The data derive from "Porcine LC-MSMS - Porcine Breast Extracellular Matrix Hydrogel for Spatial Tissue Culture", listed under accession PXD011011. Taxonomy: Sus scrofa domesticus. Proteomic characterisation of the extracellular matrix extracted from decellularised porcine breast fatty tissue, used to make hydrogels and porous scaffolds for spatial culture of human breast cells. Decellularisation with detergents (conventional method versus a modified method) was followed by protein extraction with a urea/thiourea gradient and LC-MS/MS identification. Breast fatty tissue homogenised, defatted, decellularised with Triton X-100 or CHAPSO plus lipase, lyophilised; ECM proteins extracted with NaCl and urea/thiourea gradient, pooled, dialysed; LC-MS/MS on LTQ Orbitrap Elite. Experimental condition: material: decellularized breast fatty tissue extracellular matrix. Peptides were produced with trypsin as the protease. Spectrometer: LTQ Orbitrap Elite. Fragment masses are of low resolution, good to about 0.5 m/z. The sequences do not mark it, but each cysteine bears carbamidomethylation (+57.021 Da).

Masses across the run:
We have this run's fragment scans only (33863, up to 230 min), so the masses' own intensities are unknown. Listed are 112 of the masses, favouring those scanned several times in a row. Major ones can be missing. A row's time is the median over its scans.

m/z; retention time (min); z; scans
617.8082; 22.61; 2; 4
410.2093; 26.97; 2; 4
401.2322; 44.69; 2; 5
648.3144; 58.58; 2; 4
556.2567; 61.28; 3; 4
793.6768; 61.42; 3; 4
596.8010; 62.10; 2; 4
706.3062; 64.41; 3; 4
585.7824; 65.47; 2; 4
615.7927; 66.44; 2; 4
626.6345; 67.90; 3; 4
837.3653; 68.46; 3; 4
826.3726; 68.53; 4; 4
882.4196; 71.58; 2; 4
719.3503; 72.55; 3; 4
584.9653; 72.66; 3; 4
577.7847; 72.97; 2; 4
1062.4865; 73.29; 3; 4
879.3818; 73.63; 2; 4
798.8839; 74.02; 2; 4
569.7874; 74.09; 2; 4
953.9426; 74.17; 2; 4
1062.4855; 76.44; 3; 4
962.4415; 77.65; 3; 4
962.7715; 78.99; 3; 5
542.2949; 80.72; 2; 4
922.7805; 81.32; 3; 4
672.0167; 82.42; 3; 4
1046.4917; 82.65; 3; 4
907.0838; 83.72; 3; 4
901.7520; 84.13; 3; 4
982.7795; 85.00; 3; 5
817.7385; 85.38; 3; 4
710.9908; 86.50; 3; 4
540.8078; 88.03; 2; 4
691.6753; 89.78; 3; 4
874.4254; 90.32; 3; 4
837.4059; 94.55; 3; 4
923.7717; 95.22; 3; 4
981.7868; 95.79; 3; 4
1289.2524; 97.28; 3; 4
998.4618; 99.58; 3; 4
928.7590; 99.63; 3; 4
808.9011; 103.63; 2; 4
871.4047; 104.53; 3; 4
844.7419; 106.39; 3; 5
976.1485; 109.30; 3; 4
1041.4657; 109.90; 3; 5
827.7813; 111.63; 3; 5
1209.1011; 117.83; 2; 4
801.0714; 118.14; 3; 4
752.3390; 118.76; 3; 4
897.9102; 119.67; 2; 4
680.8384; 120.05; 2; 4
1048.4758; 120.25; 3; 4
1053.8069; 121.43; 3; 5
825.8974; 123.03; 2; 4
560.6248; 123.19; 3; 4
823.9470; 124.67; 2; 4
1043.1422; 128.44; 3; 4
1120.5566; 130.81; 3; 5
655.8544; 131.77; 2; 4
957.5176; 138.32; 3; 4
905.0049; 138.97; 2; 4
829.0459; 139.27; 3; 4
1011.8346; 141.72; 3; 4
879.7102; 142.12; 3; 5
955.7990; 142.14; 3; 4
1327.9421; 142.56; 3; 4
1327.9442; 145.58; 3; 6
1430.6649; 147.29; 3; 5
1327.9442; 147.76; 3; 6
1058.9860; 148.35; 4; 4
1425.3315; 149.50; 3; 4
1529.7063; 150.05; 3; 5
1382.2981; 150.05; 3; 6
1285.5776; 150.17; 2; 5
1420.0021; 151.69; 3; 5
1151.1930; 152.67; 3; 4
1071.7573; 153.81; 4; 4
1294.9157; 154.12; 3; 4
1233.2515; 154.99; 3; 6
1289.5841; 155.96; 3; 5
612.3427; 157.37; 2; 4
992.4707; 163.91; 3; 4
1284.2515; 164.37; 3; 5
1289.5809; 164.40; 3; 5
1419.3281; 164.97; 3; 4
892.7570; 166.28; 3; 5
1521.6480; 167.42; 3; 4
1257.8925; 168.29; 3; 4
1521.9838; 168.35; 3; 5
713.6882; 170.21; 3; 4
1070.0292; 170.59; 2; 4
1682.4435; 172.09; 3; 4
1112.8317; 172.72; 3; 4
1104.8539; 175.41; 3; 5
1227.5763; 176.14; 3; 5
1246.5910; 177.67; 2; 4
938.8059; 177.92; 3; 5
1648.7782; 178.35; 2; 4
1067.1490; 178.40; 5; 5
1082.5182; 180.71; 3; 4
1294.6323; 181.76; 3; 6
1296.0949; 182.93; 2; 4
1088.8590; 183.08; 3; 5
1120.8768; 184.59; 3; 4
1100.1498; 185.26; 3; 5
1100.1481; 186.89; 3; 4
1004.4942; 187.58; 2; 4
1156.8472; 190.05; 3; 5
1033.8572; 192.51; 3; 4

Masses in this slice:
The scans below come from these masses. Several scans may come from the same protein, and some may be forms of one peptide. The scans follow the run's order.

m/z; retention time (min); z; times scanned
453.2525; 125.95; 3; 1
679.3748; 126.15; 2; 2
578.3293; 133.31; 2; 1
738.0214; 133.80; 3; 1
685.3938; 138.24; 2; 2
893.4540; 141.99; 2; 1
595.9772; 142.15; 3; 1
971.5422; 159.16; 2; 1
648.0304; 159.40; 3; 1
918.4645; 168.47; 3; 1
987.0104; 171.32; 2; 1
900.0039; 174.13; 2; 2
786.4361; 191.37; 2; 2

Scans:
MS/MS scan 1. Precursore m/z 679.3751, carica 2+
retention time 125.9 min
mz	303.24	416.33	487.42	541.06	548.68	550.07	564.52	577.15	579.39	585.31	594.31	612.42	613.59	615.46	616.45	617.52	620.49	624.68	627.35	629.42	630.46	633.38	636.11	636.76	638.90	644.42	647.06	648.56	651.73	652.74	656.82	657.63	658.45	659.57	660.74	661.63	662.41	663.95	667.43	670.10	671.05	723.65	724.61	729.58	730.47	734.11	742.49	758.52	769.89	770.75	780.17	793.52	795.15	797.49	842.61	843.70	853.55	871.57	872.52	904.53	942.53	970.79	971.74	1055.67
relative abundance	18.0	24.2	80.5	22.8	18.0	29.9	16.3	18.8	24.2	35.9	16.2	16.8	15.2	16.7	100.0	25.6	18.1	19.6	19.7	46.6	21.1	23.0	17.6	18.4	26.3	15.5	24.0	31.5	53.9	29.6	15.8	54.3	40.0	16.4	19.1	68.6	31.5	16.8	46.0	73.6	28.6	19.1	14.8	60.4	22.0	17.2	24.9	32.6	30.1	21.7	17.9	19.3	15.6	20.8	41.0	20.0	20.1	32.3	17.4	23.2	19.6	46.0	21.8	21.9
First choice: STAQQLLEALQR [almost certain, 99%]
From: Epiplakin (A0A8D0NKH7)
Fragment assignments: y2 (303.24), y3 (416.33), y4 (487.42), y5 (616.45), y6 (729.58), y7 (842.61), y8 (970.79), y9++ (550.07), y10++ (585.31), y11++ (636.11), b6 (629.42), b7 (742.49), b8 (871.57), b9 (942.53), b10 (1055.67), b6-NH3 (612.42), b8-H2O (853.55), y5 isotope (617.52), b6 isotope (630.46), y6 isotope (730.47), y7 isotope (843.70), b8 isotope (872.52), y8 isotope (971.74)

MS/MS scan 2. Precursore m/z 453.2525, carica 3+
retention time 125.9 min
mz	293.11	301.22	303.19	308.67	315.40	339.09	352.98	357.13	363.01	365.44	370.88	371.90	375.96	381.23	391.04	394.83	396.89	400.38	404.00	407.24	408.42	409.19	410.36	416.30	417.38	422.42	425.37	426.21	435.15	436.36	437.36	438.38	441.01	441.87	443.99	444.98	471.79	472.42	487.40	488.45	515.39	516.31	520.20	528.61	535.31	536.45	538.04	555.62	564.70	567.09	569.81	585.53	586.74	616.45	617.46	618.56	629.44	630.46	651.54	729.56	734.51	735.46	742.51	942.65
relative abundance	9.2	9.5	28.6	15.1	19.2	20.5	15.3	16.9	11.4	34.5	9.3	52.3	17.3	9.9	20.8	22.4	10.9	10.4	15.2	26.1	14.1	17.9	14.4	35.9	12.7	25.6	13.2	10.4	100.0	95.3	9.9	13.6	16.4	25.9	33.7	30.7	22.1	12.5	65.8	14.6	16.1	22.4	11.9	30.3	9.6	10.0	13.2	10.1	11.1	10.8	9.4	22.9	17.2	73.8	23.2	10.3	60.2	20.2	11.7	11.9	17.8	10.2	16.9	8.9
Same neutral mass as scan 1, at another charge and at about the same time. Shared peaks include scan 1's b7, b9, y2, y3, y4, y5, y6 and y10++.
First choice: STAQQLLEALQR [almost certain, 99%]
From: Epiplakin (A0A8D0NKH7)
Fragment assignments: y2 (303.19), y3 (416.30), y4 (487.40), y5 (616.45), y6 (729.56), y6++ (365.44), y10++ (585.53), b5 (516.31), b6 (629.44), b6++ (315.40), b7 (742.51), b7++ (371.90), b9 (942.65), b9++ (471.79), b10++ (528.61), y3 isotope (417.38), y4 isotope (488.45), y5 isotope (617.46), b6 isotope (630.46)

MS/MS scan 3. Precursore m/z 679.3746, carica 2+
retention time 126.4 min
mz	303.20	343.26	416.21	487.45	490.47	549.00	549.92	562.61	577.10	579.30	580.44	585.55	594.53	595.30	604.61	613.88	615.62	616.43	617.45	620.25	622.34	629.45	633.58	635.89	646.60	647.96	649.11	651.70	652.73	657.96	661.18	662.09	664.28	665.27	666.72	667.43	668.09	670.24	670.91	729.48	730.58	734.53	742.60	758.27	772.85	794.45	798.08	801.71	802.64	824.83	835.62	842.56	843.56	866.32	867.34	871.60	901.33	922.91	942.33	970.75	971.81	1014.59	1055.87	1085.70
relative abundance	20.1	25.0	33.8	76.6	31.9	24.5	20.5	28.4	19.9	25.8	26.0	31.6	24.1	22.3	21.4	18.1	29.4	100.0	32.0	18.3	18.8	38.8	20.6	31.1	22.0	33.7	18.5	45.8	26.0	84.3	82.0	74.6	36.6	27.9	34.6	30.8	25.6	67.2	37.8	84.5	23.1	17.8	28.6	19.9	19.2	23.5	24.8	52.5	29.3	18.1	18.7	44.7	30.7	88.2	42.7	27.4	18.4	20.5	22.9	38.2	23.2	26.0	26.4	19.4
Same precursor as scan 1. Shared peaks include that scan's y3, y4, y5, y6, y7, y8, y10++ and y11++.
First choice: STAQQLLEALQR [almost certain, 99%]
From: Epiplakin (A0A8D0NKH7)
Fragment assignments: y2 (303.20), y3 (416.21), y4 (487.45), y5 (616.43), y6 (729.48), y7 (842.56), y8 (970.75), y10++ (585.55), y11++ (635.89), b6 (629.45), b7 (742.60), b8 (871.60), parent-H2O++ (670.24), y5 isotope (617.45), y6 isotope (730.58), y7 isotope (843.56), y8 isotope (971.81)

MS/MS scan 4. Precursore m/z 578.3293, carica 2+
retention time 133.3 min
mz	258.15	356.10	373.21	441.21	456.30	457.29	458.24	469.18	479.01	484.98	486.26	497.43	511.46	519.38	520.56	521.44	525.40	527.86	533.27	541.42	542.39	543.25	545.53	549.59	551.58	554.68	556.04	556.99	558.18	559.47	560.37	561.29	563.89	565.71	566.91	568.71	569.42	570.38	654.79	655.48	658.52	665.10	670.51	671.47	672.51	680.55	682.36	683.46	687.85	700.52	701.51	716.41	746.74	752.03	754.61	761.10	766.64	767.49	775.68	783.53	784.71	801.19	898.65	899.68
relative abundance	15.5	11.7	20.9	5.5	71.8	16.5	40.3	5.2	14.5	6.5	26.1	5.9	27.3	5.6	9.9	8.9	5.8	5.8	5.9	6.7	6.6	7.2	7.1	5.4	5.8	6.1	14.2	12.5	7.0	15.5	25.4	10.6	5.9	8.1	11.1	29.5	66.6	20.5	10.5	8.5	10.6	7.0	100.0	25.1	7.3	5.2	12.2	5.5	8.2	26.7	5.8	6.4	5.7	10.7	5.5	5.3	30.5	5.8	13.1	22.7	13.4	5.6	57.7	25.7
First choice: WADITLPALR [almost certain, 99%]
From: Epiplakin (A0A8D0NKH7)
Fragment assignments: y4 (456.30), y6 (670.51), y7 (783.53), y8 (898.65), b2 (258.15), b3 (373.21), b4 (486.26), b6 (700.52), b6-H2O (682.36), a4 (458.24), y4 isotope (457.29), y6 isotope (671.47), b6-H2O isotope (683.46), b6 isotope (701.51), y7 isotope (784.71), y8 isotope (899.68)

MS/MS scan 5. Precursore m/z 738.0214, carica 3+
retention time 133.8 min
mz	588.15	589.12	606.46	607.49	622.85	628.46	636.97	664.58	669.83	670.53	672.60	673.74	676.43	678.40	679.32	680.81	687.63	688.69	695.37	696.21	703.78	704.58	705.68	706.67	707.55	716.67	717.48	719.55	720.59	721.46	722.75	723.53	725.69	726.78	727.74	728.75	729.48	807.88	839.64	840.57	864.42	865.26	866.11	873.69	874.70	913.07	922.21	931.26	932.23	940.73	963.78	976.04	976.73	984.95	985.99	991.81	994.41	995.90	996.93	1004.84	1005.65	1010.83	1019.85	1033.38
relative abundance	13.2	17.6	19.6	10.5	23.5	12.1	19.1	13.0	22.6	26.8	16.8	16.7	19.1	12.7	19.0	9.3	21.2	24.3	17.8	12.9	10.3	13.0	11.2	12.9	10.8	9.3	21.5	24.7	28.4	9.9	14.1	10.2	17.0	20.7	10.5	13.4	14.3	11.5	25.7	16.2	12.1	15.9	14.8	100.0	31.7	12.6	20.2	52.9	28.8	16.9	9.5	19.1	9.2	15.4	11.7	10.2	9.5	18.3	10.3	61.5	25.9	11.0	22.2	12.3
First choice: GFFDPNTHENLTYM(+15.99)QLLR [almost certain, 98%]
From: Epiplakin (A0A8D0NKH7)
Fragment assignments: y5 (676.43), y11++ (717.48), y14++ (873.69), y15++ (931.26), y16++ (1004.84), b11++ (636.97), b6 or b12-H2O++ (678.40)

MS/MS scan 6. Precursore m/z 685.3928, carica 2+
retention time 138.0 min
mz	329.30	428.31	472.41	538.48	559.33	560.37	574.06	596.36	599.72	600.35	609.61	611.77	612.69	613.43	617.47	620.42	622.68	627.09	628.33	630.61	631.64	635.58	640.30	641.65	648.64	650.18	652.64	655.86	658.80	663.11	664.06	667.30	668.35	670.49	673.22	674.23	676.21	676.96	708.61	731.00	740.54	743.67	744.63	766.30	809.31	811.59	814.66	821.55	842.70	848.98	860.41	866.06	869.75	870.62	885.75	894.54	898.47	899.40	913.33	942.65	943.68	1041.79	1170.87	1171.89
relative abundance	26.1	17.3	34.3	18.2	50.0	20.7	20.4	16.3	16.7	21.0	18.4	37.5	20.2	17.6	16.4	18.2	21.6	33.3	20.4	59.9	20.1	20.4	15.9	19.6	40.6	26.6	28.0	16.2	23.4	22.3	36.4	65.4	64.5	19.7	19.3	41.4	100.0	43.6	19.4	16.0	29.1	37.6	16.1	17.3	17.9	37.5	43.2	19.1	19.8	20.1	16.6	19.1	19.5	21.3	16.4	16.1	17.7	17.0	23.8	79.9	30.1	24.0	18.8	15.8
First choice: AQEVGAALASLLAR [almost certain, 99%]
From: Epiplakin (A0A8D0NKH7)
Fragment assignments: y4 (472.41), y5 (559.33), y6 (630.61), y7 (743.67), y8 (814.66), y9 (885.75), y10 (942.65), y11 (1041.79), y12 (1170.87), y13++ (650.18), b3 (329.30), b4 (428.31), b8 (740.54), b9 (811.59), b10 (898.47), y6-NH3 (613.43), b6-H2O (538.48), parent-H2O++ (676.21), y5 isotope (560.37), y6 isotope (631.64), y7 isotope (744.63), y10 isotope (943.68), y12 isotope (1171.89)

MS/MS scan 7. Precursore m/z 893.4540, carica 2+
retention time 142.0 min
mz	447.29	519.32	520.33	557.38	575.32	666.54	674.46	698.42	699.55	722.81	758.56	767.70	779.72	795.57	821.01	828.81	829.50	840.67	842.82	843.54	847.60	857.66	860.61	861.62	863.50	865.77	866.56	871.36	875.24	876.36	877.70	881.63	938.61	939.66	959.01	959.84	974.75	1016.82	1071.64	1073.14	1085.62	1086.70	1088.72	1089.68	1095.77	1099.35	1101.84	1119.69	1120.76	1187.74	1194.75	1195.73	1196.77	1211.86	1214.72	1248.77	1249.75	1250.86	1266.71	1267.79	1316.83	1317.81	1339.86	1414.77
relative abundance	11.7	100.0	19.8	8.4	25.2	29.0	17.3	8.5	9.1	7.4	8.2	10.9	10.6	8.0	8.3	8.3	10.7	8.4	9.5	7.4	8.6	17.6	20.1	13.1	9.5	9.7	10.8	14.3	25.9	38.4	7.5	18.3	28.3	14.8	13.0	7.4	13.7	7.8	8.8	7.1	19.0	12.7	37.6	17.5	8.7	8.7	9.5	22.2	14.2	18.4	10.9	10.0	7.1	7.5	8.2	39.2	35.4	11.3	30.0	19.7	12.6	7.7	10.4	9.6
First choice: LDLQEVNNWVQAQTK [highly likely, 90%]
From: Serpin family F member 1 (A0A8D1K1R0)
Fragment assignments: y4 (447.29), y5 (575.32), y6 (674.46), y7 (860.61), y8 (974.75), y9 (1088.72), y10 (1187.74), y11 (1316.83), y12++ (722.81), y13++ (779.72), b6 (698.42), b10 (1211.86), b11 (1339.86), y5-H2O (557.38), y7-NH3 (843.54), y9-NH3 (1071.64), b7-NH3 (795.57), b10-NH3 (1194.75), y7 isotope (861.62), y9 isotope (1089.68), b10-NH3 isotope (1195.73), y11 isotope (1317.81)

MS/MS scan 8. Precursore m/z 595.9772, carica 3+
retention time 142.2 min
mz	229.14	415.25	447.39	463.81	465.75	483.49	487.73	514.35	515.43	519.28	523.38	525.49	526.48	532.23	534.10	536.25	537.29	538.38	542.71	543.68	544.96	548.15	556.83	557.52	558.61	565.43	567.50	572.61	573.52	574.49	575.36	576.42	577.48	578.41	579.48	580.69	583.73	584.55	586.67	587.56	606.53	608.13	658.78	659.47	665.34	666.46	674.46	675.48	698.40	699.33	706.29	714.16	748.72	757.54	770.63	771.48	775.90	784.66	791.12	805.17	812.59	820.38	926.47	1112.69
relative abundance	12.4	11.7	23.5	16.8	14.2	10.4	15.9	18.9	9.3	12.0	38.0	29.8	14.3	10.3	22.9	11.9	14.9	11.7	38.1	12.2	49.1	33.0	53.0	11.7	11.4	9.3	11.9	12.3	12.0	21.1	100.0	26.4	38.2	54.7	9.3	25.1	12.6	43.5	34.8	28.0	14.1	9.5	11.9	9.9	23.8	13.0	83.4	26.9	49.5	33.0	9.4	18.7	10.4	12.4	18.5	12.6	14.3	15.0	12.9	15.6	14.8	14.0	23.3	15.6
The same neutral mass as scan 7, in a different charge state and at about the same time. Shared peaks include scan 7's b6, y4, y5 and y6.
First choice: LDLQEVNNWVQAQTK [almost certain, 99%]
From: Serpin family F member 1 (A0A8D1K1R0)
Fragment assignments: y4 (447.39), y5 (575.36), y6 (674.46), y8++ (487.73), y9++ (544.96), y11++ (658.78), b2 (229.14), b6 (698.40), b8 (926.47), b8++ (463.81), b9 (1112.69), b9++ (556.83), b10++ (606.53), b14++ (820.38), y5 isotope (576.42), y6 isotope (675.48)

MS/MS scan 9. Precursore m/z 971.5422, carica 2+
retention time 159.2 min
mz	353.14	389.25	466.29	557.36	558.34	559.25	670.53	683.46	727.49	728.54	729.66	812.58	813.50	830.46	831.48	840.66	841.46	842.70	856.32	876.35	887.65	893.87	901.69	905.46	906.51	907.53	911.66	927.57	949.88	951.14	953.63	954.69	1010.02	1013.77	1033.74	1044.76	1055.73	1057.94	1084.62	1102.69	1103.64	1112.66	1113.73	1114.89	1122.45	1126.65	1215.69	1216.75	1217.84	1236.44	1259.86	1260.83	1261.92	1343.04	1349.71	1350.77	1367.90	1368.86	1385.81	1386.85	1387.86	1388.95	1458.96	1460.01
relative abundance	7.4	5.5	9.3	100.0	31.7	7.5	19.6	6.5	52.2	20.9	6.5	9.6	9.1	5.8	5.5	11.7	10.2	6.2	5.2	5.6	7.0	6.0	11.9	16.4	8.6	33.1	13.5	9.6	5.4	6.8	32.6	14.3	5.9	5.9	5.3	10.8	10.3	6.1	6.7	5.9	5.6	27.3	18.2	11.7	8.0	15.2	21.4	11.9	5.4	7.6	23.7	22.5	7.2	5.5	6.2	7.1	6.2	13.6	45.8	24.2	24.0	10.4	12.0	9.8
First choice: EQLLAQFGSGALGLPALTR [almost certain, 99%]
From: Epiplakin (A0A8D0NKH7)
Fragment assignments: y3 (389.25), y5 (557.36), y6 (670.53), y7 (727.49), y8 (840.66), y9 (911.66), y11 (1055.73), y12 (1112.66), y13 (1259.86), y14 (1387.86), y15 (1458.96), b6 (683.46), b7 (830.46), b8 (887.65), b11 (1102.69), b12 (1215.69), b14 (1385.81), b3-H2O (353.14), b4-H2O (466.29), b7-H2O (812.58), b11-H2O (1084.62), b14-H2O (1367.90), b14-NH3 (1368.86), y5 isotope (558.34), y7 isotope (728.54), y12 isotope (1113.73), b12 isotope (1216.75), y13 isotope (1260.83), b14 isotope (1386.85), y14 isotope (1388.95), y15 isotope (1460.01)

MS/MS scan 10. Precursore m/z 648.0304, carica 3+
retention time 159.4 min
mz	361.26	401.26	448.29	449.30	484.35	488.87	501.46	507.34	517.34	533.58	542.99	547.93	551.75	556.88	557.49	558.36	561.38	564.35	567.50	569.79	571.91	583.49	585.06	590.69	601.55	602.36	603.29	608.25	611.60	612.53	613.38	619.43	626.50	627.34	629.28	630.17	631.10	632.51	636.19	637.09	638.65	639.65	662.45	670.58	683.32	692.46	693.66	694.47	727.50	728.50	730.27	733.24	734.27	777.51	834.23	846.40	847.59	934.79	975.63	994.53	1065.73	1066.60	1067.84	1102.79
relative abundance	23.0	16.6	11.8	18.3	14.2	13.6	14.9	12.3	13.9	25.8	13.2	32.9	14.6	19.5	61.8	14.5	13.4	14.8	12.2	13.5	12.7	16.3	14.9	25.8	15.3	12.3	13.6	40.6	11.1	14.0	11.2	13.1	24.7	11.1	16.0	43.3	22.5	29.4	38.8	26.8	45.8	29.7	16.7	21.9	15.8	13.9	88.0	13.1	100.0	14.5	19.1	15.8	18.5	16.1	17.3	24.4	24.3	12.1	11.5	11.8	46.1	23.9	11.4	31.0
Same neutral mass as scan 9, at another charge and at about the same time. Recurring here: that scan's b11, y5, y6 and y7.
First choice: EQLLAQFGSGALGLPALTR [highly likely, 90%]
From: Epiplakin (A0A8D0NKH7)
Fragment assignments: y5 (557.49), y6 (670.58), y7 (727.50), y12++ (556.88), y13++ (630.17), y15++ (730.27), b4 (484.35), b11 (1102.79), b12++ (608.25), b14++ (693.66), b16++ or y16-H2O++ (777.51), b17++ or y17-H2O++ (834.23), y5 isotope (558.36), y7 isotope (728.50)

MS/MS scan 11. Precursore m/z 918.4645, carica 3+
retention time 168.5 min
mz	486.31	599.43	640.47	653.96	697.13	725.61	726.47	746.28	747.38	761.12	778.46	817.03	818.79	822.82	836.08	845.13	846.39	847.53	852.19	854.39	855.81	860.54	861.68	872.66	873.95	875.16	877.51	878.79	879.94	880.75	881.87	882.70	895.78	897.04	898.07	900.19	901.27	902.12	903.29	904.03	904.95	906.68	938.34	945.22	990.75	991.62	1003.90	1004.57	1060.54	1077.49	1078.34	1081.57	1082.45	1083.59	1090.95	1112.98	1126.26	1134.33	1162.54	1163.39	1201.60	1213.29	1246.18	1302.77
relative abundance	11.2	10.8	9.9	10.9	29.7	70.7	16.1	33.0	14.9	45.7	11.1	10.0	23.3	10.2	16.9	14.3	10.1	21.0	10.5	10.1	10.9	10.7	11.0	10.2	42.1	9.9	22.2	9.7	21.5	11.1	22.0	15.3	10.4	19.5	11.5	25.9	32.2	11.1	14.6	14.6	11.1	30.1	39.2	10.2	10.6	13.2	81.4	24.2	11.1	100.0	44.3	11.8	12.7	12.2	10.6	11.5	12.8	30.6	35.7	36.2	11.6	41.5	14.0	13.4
First choice: DPDTGLFMLQLAGPGSAVHQ(+0.98)LGEELR picked at isotope +1 [more likely than not, 75%]; or DPDTGLFMLQLAGPGSAVHQLGEELR picked at isotope +2 [less likely, 15%]
From: Epiplakin (A0A8D0NKH7)
Fragment assignments for the leading candidate: y9 (1081.57), y14++ (725.61), y15++ (761.12), y17++ (881.87), y18++ (938.34), y19++ (1003.90), y20++ (1077.49), y21++ (1134.33), y22++ (1162.54), y23++ (1213.29), b5 (486.31), b6 (599.43), b7 (746.28), b12 (1302.77), b7 isotope (747.38)

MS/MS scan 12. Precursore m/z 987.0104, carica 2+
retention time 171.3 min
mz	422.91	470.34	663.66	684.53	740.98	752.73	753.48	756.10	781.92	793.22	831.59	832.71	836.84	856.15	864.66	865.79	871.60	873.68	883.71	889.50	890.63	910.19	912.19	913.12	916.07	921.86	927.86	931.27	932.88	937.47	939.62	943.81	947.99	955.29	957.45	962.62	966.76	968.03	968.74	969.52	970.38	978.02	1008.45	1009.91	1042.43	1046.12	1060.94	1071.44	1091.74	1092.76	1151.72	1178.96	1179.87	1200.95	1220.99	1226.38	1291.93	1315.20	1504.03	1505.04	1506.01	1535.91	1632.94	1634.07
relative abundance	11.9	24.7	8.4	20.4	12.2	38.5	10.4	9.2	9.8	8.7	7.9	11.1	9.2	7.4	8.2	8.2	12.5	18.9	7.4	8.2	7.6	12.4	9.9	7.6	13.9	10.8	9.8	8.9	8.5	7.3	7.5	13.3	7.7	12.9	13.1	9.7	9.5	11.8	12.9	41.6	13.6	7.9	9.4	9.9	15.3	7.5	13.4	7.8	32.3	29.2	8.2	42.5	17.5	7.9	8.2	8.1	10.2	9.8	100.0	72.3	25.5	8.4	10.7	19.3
First choice: NILEPDISPYFGLFYGK [almost certain, 98%]
From: Scavenger receptor class B member 2 (SCARB2, A0A8D0VGB3)
Fragment assignments: y6 (684.53), y7 (831.59), y9 (1091.74), y10 (1178.96), y11 (1291.93), y13 (1504.03), y13++ (752.73), y14 (1632.94), y15++ (873.68), b4 (470.34), b9-NH3 (962.62), b8-H2O or y15-H2O++ (864.66), parent-H2O++ (978.02), y10 isotope (1179.87), y13 isotope (1505.04)

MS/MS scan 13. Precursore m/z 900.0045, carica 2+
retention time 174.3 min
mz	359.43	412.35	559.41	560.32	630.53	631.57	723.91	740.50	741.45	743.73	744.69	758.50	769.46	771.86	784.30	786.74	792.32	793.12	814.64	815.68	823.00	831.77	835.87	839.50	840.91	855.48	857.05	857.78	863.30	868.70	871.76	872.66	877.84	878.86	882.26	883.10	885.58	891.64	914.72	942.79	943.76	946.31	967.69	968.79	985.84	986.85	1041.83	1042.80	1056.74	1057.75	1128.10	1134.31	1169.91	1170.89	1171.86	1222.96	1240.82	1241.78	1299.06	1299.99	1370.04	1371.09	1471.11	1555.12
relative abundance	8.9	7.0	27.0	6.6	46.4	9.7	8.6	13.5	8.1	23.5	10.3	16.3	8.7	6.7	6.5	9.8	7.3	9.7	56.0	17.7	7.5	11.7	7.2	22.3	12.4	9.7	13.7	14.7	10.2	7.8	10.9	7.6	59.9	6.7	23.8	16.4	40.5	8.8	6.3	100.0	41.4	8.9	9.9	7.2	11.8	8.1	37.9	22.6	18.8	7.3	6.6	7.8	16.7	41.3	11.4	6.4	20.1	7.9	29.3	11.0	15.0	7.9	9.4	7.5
Relative to scan 6, the neutral mass is about 429.22 Da heavier. Shared peaks include scan 6's y5, y6, y7, y8, y9, y10, y11 and y12. Moved by the same mass: that scan's b3 to 758.50 (b8 here), b4 to 857.78 (b9 here), b8 to 1169.91 (b13 here), b9 to 1240.82 (b14 here).
First choice: AGSLTAQEVGAALASLLAR [almost certain, 99%]
From: Epiplakin (A0A8D0NKH7)
Fragment assignments: y3 (359.43), y5 (559.41), y6 (630.53), y7 (743.73), y8 (814.64), y9 (885.58), y10 (942.79), y11 (1041.83), y12 (1170.89), y13 (1299.06), y14 (1370.04), y15 (1471.11), b8 (758.50), b9 (857.78), b10 (914.72), b11 (985.84), b12 (1056.74), b13 (1169.91), b14 (1240.82), y9-NH3 (868.70), b5-H2O (412.35), b8-H2O (740.50), b9-H2O (839.50), b11-H2O (967.69), b14-H2O (1222.96), y5 isotope (560.32), y6 isotope (631.57), y7 isotope (744.69), y8 isotope (815.68), y10 isotope (943.76), b11 isotope (986.85), y11 isotope (1042.80), b12 isotope (1057.75), y12 isotope (1171.86), b14 isotope (1241.78), y13 isotope (1299.99), y14 isotope (1371.09)

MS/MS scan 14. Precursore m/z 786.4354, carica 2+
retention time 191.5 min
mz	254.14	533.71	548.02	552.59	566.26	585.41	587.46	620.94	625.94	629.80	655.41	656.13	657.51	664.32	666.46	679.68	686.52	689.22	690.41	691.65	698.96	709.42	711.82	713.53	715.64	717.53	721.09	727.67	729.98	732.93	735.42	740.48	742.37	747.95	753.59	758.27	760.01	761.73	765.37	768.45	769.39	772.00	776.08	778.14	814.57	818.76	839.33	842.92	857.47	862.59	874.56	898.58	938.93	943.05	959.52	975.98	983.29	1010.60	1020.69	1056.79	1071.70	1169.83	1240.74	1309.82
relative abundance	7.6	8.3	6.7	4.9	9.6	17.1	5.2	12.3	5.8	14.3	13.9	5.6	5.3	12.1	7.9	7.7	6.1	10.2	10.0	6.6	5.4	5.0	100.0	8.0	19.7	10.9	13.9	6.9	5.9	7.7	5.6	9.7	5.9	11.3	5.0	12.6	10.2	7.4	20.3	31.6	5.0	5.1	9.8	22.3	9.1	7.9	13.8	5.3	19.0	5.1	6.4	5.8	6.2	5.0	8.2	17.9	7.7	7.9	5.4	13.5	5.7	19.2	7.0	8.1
Relative to scan 13, the neutral mass is about 227.14 Da lighter. Shared peaks include that scan's b9, b12, b13 and b14. Shifted by that mass: scan 13's y8 to 587.46 (y6 here), y10 to 715.64 (y8 here), y11 to 814.57 (y9 here), y13 to 1071.70 (y11 here).
First choice: AGSLTAQEVGAALASLL [almost certain, 99%]
From: Epiplakin (A0A8D0NKH7)
Fragment assignments: y6 (587.46), y8 (715.64), y9 (814.57), y11 (1071.70), b9 (857.47), b12 (1056.79), b13 (1169.83), b14 (1240.74), b8-H2O (740.48), b15-H2O (1309.82)

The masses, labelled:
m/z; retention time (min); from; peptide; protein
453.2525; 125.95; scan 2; STAQQLLEALQR; Epiplakin (A0A8D0NKH7)
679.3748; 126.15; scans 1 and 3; STAQQLLEALQR; Epiplakin (A0A8D0NKH7)
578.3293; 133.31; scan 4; WADITLPALR; Epiplakin (A0A8D0NKH7)
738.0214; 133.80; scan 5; GFFDPNTHENLTYM(+15.99)QLLR; Epiplakin (A0A8D0NKH7)
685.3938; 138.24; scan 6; AQEVGAALASLLAR; Epiplakin (A0A8D0NKH7)
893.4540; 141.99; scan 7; LDLQEVNNWVQAQTK; Serpin family F member 1 (A0A8D1K1R0)
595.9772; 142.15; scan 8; LDLQEVNNWVQAQTK; Serpin family F member 1 (A0A8D1K1R0)
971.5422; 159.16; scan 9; EQLLAQFGSGALGLPALTR; Epiplakin (A0A8D0NKH7)
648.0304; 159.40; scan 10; EQLLAQFGSGALGLPALTR; Epiplakin (A0A8D0NKH7)
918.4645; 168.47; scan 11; DPDTGLFMLQLAGPGSAVHQ(+0.98)LGEELR picked at isotope +1 (uncertain); Epiplakin (A0A8D0NKH7)
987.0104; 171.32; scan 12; NILEPDISPYFGLFYGK; SCARB2
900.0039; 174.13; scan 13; AGSLTAQEVGAALASLLAR; Epiplakin (A0A8D0NKH7)
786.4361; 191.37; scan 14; AGSLTAQEVGAALASLL; Epiplakin (A0A8D0NKH7)

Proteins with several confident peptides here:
- Scans 1, 2, 3, 4, 5, 6, 9, 10, 11, 13 and 14: 8 peptides of Epiplakin (A0A8D0NKH7). These scans cover residues 880-889, 1173-1184, 2387-2404, 2480-2498, 2559-2577 and 2935-2960 of its 5048 residues.